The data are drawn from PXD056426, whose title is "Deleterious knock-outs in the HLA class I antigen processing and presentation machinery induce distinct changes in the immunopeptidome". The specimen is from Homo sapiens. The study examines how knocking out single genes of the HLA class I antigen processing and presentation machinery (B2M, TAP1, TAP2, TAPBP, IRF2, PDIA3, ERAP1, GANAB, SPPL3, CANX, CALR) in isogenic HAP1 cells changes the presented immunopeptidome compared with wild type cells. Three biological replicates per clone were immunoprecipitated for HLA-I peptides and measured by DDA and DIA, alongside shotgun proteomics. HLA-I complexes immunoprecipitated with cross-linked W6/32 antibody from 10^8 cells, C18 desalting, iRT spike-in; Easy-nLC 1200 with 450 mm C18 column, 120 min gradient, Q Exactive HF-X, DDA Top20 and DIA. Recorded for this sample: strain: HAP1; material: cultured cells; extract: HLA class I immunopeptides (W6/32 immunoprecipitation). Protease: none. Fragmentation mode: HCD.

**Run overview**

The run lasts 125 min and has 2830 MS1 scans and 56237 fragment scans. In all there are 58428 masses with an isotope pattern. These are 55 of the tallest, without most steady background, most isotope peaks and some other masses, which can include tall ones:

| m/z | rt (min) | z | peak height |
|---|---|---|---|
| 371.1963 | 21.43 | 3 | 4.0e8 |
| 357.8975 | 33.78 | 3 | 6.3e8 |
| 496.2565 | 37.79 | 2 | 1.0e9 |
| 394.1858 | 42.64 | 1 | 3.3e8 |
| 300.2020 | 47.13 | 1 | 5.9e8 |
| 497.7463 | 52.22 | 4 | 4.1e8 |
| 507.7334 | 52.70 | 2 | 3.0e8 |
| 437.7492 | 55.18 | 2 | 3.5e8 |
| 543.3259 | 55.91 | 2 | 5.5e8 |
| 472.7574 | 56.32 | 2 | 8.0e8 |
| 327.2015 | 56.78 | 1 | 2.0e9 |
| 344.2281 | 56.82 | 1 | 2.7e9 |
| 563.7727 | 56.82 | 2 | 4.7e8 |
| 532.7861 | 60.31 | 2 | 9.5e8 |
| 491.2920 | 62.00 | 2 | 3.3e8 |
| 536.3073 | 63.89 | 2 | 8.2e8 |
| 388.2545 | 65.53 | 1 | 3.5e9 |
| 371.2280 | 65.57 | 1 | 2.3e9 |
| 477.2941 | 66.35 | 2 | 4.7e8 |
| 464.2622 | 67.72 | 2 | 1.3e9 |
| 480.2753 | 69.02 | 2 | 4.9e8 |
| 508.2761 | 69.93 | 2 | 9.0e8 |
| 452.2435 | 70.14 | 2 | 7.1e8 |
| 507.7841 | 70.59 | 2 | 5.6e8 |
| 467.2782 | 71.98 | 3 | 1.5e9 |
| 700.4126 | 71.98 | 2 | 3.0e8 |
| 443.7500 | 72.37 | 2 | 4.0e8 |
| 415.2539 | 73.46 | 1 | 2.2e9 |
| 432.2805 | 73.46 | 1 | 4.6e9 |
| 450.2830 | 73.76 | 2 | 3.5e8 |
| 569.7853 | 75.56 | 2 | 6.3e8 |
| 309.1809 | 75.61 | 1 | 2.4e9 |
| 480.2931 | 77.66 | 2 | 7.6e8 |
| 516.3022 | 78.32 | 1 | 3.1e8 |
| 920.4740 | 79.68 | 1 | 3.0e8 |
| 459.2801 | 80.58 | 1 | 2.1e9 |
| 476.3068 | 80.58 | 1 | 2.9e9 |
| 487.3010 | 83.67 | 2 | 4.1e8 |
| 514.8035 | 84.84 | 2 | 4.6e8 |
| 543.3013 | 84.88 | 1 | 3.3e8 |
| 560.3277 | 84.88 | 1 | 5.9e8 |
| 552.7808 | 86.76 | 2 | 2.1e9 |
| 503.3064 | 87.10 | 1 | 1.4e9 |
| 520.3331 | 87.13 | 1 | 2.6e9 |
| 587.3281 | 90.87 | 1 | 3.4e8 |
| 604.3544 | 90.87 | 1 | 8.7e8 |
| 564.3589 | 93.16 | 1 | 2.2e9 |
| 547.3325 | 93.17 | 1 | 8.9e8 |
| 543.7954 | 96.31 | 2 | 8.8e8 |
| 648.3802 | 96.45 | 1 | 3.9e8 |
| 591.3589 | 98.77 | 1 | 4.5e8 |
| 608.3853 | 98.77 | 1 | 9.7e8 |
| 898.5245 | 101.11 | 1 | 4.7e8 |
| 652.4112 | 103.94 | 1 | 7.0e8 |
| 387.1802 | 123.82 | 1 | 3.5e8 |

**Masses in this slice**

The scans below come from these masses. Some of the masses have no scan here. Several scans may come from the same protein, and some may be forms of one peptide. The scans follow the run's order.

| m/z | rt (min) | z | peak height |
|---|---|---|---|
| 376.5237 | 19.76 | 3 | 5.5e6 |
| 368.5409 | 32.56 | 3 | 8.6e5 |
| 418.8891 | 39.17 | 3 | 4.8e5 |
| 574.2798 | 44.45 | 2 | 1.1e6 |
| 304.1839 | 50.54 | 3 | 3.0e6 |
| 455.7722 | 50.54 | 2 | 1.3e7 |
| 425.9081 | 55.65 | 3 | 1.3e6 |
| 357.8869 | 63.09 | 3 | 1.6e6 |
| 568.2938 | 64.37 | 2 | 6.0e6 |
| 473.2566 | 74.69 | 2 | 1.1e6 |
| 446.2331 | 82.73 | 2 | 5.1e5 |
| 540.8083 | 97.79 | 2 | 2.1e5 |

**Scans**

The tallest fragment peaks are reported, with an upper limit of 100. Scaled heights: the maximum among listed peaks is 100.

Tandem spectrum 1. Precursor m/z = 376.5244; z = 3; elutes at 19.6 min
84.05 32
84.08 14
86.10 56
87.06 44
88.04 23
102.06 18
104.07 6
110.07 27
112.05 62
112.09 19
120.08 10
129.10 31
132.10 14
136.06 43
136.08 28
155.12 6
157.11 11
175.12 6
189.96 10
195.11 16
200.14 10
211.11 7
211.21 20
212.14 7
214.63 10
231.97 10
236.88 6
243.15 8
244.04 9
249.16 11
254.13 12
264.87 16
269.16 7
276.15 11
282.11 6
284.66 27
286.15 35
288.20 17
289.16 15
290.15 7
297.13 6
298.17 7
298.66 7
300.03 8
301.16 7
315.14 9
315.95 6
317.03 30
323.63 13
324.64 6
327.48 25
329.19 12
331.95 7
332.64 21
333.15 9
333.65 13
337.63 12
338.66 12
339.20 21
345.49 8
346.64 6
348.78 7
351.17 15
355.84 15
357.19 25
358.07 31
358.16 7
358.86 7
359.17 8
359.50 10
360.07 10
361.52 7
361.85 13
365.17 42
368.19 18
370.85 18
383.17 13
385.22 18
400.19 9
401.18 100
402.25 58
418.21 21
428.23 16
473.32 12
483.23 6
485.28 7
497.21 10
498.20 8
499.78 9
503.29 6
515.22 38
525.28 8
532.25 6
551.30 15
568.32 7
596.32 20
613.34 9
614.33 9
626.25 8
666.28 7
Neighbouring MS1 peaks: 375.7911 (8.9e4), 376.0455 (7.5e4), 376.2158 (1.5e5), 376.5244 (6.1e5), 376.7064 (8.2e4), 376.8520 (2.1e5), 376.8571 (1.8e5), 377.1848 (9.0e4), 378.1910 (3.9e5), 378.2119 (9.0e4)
Top hit: not identified

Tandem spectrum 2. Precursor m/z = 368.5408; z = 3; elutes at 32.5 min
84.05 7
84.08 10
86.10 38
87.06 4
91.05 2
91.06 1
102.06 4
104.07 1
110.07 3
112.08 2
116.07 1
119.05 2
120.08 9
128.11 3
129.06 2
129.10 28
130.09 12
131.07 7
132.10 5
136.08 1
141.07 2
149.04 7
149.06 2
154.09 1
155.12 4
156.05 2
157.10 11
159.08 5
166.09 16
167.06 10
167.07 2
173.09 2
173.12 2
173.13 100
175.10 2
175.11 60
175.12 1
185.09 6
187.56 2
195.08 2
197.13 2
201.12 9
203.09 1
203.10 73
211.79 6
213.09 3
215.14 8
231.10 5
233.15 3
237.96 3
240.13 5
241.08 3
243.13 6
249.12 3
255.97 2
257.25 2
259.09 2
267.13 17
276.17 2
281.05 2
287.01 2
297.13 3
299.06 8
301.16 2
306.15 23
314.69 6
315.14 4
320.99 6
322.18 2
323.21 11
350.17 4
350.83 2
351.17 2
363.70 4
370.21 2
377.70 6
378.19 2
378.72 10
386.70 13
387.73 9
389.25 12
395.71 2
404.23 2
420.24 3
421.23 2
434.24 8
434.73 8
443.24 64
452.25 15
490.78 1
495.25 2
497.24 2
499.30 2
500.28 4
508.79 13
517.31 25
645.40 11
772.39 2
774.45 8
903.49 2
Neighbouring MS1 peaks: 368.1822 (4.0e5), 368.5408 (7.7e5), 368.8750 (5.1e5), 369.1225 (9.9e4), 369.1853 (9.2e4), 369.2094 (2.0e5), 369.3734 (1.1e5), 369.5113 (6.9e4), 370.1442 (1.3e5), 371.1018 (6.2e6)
Top hit: SLEEKQRTL
Match probability: 99%
Runners-up: nothing close
Protein: ESF1 homolog (ESF1, Q9H501)
What each peak is:
84.05 immonium E-H2O
84.08 immonium K-NH3
86.10 immonium L/I
102.06 immonium E
132.10 y1
173.13 a2
201.12 b2
215.14 y2-H2O
231.10 EE-CO internal
233.15 y2
241.08 EE-H2O internal
243.13 LE internal
259.09 EE internal
314.69 y5-NH3²⁺
323.21 y5²⁺
378.72 y6-H2O²⁺
387.73 y6²⁺
389.25 y3
443.24 y7-H2O²⁺
452.25 y7²⁺
499.30 y4-H2O
500.28 y4-NH3
508.79 y8²⁺
517.31 y4
645.40 y5
774.45 y6
903.49 y7

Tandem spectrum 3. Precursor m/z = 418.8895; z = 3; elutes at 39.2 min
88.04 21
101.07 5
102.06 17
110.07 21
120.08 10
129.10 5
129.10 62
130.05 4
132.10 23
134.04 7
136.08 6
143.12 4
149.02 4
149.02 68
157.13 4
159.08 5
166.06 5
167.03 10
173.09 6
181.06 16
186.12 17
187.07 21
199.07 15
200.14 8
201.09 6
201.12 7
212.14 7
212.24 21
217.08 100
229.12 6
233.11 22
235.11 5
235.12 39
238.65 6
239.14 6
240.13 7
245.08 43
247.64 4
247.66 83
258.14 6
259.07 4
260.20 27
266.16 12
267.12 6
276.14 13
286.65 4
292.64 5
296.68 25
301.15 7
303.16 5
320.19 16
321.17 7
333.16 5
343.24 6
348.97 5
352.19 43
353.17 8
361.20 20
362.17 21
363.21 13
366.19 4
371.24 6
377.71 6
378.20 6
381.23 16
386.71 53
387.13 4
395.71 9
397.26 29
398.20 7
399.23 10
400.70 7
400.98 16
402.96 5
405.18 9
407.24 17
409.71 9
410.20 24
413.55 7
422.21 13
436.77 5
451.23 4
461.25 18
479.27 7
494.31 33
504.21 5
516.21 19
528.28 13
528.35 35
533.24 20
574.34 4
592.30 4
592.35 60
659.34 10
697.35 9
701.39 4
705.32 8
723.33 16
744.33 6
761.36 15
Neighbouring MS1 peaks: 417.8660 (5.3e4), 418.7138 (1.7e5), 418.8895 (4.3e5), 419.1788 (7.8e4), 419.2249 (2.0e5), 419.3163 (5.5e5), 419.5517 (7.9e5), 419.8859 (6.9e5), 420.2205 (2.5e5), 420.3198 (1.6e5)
Top hit: KEM(+15.99)QLDPHKL
Match probability: 99%
Runners-up: nothing close
Protein: Fibrosin-1-like protein (FBRSL1, Q9HCM7)
What each peak is:
88.04 immonium D
101.07 immonium Q
102.06 immonium E
110.07 immonium H
132.10 y1
239.14 y4-NH3²⁺
240.13 b2-H2O
247.66 y4²⁺
258.14 b2
260.20 y2
267.12 b4²⁺
363.21 PHK internal
397.26 y3
405.18 b3
494.31 y4
504.21 M(+15.99)QLD internal
516.21 b4-NH3
533.24 b4
697.35 b6-CH4SO
744.33 b6-NH3
761.36 b6

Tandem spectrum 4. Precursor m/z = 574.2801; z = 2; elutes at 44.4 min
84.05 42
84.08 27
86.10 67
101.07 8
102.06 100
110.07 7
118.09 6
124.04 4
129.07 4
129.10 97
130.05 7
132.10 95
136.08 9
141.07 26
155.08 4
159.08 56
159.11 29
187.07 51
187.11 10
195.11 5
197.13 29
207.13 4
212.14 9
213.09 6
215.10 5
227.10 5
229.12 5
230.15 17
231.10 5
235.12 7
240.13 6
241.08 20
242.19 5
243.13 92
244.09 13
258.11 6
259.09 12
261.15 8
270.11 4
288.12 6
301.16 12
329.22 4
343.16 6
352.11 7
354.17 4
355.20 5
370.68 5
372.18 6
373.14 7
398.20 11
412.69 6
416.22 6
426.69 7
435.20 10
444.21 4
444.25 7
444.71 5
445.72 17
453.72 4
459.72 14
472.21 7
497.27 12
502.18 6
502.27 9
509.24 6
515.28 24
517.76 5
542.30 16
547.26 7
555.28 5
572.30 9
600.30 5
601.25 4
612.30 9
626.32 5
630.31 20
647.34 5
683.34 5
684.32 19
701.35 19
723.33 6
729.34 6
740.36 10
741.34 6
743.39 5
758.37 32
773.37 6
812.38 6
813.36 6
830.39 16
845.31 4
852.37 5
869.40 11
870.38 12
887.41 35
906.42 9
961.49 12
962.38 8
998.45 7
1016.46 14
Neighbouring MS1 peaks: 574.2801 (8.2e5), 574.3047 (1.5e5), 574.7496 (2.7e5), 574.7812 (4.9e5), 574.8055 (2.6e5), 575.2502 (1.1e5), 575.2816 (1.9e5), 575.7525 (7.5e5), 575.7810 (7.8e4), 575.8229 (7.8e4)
Top hit: GETKVDQEEL
Match probability: 99%
Runners-up: nothing close
Protein: NEDD4-binding protein 2 (N4BP2, Q86UW6)
What each peak is:
84.05 immonium E-H2O
84.08 immonium K-NH3
86.10 immonium L/I
101.07 immonium Q
102.06 immonium E
132.10 y1
159.08 a2
187.07 b2
187.11 VD-CO internal
212.14 TK-H2O internal
213.09 ET-H2O internal
215.10 VD internal
230.15 TK internal
231.10 ET internal
241.08 EE-H2O internal
243.13 y2-H2O
244.09 DQ internal
258.11 QE internal
259.09 EE internal
261.15 y2
270.11 b3-H2O
288.12 b3
329.22 TKV internal
343.16 VDQ internal
370.68 b7-H2O²⁺
372.18 y3-H2O
373.14 DQE internal
398.20 b4-H2O
416.22 b4
435.20 b8-H2O²⁺
444.21 b8²⁺
444.25 TKVD internal
472.21 VDQE internal
497.27 b5-H2O
502.18 DQEE internal
515.28 b5
612.30 b6-H2O
630.31 b6
740.36 b7-H2O
741.34 b7-NH3
758.37 b7
869.40 b8-H2O
870.38 b8-NH3
887.41 b8
961.49 y8
998.45 b9-H2O
1016.46 b9

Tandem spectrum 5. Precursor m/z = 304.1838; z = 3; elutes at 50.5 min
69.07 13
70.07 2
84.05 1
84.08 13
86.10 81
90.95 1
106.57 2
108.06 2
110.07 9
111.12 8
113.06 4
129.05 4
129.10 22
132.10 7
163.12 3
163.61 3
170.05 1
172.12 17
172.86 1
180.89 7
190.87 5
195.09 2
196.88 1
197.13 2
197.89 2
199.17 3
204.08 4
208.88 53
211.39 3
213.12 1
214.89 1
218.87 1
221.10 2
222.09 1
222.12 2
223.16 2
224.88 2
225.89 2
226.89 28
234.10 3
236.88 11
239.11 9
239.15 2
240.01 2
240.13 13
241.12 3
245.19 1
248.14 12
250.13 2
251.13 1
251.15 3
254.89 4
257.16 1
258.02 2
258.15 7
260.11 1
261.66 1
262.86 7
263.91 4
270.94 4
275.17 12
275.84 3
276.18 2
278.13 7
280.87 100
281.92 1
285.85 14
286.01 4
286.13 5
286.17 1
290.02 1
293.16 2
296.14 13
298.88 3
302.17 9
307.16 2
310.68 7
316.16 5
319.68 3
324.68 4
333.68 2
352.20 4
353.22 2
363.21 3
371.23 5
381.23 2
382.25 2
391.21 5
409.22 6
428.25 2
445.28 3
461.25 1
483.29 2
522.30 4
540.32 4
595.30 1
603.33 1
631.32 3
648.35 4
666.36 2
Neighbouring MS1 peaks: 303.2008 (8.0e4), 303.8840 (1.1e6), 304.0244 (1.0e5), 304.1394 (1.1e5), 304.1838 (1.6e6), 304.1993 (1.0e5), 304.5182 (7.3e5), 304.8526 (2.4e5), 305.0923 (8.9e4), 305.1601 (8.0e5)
Top hit: KEIGTHIL
Match probability: 99%
Runners-up: nothing close
Protein: Trafficking protein particle complex subunit 13 (TRAPPC13, A5PLN9)
What each peak is:
84.05 immonium E-H2O
84.08 immonium K-NH3
86.10 immonium L/I
110.07 immonium H
132.10 y1
240.13 b2-H2O
241.12 b2-NH3
245.19 y2
258.15 b2
261.66 y5-H2O²⁺
278.13 GTH-H2O internal
296.14 GTH internal
324.68 b6-H2O²⁺
333.68 b6²⁺
352.20 THI internal
353.22 b3-H2O
371.23 b3
382.25 y3
409.22 IGTH internal
428.25 b4
483.29 y4
522.30 y5-H2O
540.32 y5
648.35 b6-H2O
666.36 b6

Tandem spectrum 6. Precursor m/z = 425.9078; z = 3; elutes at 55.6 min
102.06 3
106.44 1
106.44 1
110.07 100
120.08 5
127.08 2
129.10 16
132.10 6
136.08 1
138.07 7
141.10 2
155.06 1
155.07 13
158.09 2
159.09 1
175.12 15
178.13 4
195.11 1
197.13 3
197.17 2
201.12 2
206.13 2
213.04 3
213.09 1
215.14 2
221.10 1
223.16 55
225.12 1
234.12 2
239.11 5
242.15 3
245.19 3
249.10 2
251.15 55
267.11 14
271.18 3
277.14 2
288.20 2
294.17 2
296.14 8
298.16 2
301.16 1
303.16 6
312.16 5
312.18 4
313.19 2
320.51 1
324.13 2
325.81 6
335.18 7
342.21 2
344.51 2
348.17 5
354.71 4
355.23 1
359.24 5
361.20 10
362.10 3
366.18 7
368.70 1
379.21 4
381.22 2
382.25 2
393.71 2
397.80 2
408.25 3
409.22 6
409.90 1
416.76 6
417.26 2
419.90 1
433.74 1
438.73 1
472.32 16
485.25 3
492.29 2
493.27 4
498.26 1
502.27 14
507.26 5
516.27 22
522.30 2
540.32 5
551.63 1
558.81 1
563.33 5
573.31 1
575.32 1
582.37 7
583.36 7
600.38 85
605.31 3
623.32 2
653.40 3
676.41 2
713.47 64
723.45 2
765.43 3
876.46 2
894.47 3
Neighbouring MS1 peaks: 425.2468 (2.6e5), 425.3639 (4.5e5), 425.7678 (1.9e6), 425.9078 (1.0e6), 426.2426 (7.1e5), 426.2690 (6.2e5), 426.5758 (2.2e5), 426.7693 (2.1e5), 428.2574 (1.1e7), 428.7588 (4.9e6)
Against scan 5, this peptide measures about 365.17 Da heavier. Shared peaks include that scan's y1, y2, y3 and y5. Moved by the same mass, divided by the ion's charge: that scan's b2 to 623.32 (b5 here), b6²⁺ to 516.27 (b9²⁺ here).
Top hit: HEVKEIGTHIL
Match probability: 99%
Runners-up: nothing close
Protein: Trafficking protein particle complex subunit 13 (TRAPPC13, A5PLN9)
What each peak is:
102.06 immonium E
110.07 immonium H
132.10 y1
239.11 a2
242.15 y4²⁺
245.19 y2
249.10 b2-H2O
267.11 b2
296.14 GTH internal
303.16 b5-H2O²⁺
312.16 b5²⁺
348.17 b3-H2O
366.18 b3
368.70 b6²⁺
382.25 y3
409.22 IGTH internal
419.90 prec-H2O³⁺
438.73 b8-H2O²⁺
507.26 b9-H2O²⁺
516.27 b9²⁺
522.30 y5-H2O
540.32 y5
605.31 b5-H2O
623.32 b5
653.40 y6
876.46 b8-H2O
894.47 b8

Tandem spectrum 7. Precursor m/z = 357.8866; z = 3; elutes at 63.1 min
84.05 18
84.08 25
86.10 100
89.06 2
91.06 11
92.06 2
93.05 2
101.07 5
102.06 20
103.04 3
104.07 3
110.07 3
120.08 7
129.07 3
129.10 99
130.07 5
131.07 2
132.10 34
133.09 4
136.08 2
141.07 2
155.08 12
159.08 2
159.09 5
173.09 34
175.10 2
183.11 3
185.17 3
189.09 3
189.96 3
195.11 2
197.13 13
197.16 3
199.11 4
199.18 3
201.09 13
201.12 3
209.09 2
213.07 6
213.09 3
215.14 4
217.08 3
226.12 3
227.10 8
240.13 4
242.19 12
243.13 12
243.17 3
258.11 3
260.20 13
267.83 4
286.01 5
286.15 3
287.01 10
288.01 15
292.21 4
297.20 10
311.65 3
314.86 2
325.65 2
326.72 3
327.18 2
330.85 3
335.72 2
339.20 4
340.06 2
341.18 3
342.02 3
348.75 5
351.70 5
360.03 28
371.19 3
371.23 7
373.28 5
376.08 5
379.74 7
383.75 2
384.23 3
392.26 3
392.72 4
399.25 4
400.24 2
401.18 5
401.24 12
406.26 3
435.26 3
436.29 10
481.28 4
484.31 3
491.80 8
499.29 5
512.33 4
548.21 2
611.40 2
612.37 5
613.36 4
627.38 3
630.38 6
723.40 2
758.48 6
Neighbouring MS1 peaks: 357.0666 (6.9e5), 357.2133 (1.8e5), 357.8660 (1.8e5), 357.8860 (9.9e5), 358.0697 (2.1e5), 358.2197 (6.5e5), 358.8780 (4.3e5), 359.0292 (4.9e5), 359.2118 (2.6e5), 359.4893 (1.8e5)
Top hit: AELKQELKL
Match probability: 99%
Runners-up: nothing close
Protein: Myocardin-related transcription factor A (MRTFA, Q969V6)
What each peak is:
84.05 immonium E-H2O
84.08 immonium K-NH3
86.10 immonium L/I
101.07 immonium Q
102.06 immonium E
132.10 y1
173.09 a2
201.09 b2
242.19 y2-H2O
243.17 y2-NH3
260.20 y2
341.18 b6-H2O²⁺
371.19 QEL internal
371.23 y6-NH3²⁺
373.28 y3
379.74 y6²⁺
436.29 y7²⁺
484.31 y4-H2O
491.80 y8-H2O²⁺
499.29 ELKQ internal
612.37 y5-H2O
613.36 y5-NH3
630.38 y5
758.48 y6

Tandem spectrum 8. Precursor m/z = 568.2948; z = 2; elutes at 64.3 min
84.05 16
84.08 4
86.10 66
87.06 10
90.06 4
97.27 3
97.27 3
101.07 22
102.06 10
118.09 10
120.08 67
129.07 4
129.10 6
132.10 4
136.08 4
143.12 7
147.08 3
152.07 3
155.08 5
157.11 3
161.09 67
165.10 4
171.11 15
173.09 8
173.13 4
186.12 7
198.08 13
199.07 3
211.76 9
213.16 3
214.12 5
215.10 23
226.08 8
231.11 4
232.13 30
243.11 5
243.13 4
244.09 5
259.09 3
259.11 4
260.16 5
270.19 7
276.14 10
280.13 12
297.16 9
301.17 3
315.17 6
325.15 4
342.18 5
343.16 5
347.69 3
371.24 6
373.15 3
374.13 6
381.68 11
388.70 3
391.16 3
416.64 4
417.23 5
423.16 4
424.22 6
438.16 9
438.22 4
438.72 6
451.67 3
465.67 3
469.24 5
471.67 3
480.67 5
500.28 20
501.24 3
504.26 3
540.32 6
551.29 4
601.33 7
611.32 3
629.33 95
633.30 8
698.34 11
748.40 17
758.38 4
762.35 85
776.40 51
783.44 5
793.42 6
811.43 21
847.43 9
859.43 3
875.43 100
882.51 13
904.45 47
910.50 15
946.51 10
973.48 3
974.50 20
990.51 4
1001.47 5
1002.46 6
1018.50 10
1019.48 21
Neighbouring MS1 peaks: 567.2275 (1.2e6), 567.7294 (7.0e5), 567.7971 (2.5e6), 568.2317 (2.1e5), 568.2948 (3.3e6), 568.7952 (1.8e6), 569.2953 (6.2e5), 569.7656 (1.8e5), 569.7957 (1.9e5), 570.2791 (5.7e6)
Top hit: RLTEEFQNV
Match probability: 99%
Runners-up: nothing close
Protein: rRNA methyltransferase 2, mitochondrial (MRM2, Q9UI43)
What each peak is:
84.05 immonium E-H2O
86.10 immonium L/I
87.06 immonium N
101.07 immonium Q
102.06 immonium E
118.09 y1
120.08 immonium F
214.12 y2-H2O
215.10 y2-NH3
232.13 y2
270.19 b2
315.17 b5²⁺
342.18 y3-H2O
343.16 y3-NH3
371.24 b3
388.70 b6²⁺
500.28 b4
501.24 b8-NH3²⁺
601.33 a5
611.32 b5-H2O
629.33 b5
748.40 a6
758.38 b6-H2O
776.40 b6
904.45 b7
990.51 a8
1001.47 b8-NH3
1018.50 b8

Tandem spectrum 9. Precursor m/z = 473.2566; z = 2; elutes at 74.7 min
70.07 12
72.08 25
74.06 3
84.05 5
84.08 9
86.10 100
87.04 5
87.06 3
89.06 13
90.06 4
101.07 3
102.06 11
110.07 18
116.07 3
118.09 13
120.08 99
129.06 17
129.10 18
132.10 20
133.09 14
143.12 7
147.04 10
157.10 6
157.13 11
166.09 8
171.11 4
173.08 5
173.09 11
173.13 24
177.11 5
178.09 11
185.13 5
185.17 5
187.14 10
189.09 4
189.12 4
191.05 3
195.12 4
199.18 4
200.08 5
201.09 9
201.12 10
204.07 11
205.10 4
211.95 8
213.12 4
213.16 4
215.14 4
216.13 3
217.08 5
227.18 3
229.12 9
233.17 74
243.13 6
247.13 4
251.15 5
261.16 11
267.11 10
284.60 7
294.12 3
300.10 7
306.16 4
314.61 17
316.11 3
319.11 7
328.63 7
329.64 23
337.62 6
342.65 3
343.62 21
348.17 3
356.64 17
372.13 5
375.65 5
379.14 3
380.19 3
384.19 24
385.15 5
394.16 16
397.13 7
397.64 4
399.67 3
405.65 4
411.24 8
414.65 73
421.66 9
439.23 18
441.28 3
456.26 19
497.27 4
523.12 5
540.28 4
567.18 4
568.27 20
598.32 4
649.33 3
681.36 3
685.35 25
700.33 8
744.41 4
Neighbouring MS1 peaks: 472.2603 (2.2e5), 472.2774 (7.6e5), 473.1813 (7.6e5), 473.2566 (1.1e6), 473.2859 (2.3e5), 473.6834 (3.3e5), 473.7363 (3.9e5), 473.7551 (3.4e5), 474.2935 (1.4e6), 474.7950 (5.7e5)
Top hit: FLSTLHEV
Match probability: 99%
Runners-up: nothing close
Protein: mRNA-decapping enzyme 1A (DCP1A, Q9NPI6)
What each peak is:
72.08 immonium V
74.06 immonium T
84.05 immonium E-H2O
86.10 immonium L/I
102.06 immonium E
110.07 immonium H
118.09 y1
120.08 immonium F
229.12 y2-H2O
233.17 a2
247.13 y2
261.16 b2
380.19 LHE internal
384.19 y3
439.23 STLH internal
497.27 y4
598.32 y5
685.35 y6

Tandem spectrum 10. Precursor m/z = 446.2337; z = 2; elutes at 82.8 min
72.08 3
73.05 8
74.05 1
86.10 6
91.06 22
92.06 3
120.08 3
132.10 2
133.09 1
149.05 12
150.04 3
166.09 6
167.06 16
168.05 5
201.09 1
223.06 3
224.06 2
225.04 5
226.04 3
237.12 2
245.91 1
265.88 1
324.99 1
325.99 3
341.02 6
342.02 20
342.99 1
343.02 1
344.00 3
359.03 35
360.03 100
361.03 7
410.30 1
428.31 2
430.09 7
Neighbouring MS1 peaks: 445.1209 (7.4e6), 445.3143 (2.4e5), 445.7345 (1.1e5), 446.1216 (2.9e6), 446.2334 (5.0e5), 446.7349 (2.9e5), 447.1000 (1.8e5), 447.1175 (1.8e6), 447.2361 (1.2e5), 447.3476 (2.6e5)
Top hit: AEVANAVAF
Match probability: 90%
Runners-up: nothing close
Protein: ATP-binding cassette sub-family B member 10, mitochondrial (ABCB10, Q9NRK6)
What each peak is:
72.08 immonium V
120.08 immonium F
166.09 y1
201.09 b2
237.12 y2

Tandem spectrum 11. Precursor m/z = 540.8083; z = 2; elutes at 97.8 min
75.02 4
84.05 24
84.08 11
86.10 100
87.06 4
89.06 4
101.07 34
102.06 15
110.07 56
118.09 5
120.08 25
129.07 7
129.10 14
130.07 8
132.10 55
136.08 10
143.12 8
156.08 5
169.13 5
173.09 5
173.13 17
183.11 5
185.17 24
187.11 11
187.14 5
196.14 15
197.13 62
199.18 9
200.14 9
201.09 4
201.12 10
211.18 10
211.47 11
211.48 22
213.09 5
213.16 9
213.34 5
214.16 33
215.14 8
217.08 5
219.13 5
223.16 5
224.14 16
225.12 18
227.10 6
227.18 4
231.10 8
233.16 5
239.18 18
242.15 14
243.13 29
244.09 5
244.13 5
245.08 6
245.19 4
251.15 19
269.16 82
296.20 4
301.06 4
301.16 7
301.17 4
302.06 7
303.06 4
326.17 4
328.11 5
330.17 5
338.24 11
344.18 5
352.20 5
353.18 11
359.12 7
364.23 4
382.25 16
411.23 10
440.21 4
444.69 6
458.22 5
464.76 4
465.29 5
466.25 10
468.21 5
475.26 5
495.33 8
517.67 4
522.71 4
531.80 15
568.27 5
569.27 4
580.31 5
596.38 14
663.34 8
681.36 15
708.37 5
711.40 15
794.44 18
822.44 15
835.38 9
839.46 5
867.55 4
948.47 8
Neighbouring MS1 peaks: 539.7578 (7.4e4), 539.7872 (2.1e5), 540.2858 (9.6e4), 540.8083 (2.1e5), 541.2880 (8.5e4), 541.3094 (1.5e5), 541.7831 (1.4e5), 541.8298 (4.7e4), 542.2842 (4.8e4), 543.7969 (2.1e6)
Top hit: QLQDTLIHL
Match probability: 99%
Runners-up: nothing close
Protein: mRNA-decapping enzyme 1A (DCP1A, Q9NPI6)
What each peak is:
84.05 immonium Q-NH3
86.10 immonium L/I
101.07 a1
110.07 immonium H
132.10 y1
187.14 TL-CO internal
197.13 TL-H2O internal
199.18 LI-CO internal
214.16 a2
215.14 TL internal
217.08 DT internal
224.14 b2-H2O
225.12 b2-NH3
227.18 LI internal
242.15 b2
244.09 QD internal
251.15 y2-H2O
269.16 y2
330.17 DTL internal
352.20 b3-H2O
353.18 b3-NH3
364.23 y3-H2O
382.25 y3
411.23 y7-H2O²⁺
458.22 LQDT internal
465.29 TLIH internal
466.25 b8-H2O²⁺
468.21 b4-NH3
475.26 b8²⁺
495.33 y4
531.80 prec-H2O²⁺
568.27 b5-H2O
596.38 y5
681.36 b6-H2O
711.40 y6
794.44 b7-H2O
822.44 y7-NH3
839.46 y7

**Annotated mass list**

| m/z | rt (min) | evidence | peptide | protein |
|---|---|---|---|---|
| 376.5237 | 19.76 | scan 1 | not assigned | - |
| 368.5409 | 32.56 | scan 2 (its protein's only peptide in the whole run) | SLEEKQRTL | ESF1 (rests on one peptide) |
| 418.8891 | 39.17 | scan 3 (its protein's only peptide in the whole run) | KEM(+15.99)QLDPHKL | FBRSL1 (rests on one peptide) |
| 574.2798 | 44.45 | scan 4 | GETKVDQEEL | N4BP2 |
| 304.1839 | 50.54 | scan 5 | KEIGTHIL | TRAPPC13 |
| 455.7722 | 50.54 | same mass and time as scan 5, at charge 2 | KEIGTHIL | TRAPPC13 |
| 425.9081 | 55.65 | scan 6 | HEVKEIGTHIL | TRAPPC13 |
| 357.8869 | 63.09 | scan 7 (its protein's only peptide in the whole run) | AELKQELKL | MRTFA (rests on one peptide) |
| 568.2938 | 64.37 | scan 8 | RLTEEFQNV | MRM2 |
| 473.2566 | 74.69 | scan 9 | FLSTLHEV | DCP1A |
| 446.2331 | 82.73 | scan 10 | AEVANAVAF | ABCB10 |
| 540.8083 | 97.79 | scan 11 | QLQDTLIHL | DCP1A |

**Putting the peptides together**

- Scans 5 and 6: 2 peptides of Trafficking protein particle complex subunit 13 (TRAPPC13, A5PLN9). These scans cover residues 134-144 of its 417 residues.
- Scans 9 and 11: 2 peptides of mRNA-decapping enzyme 1A (DCP1A, Q9NPI6). These scans cover residues 546-554 and 561-568 of its 582 residues.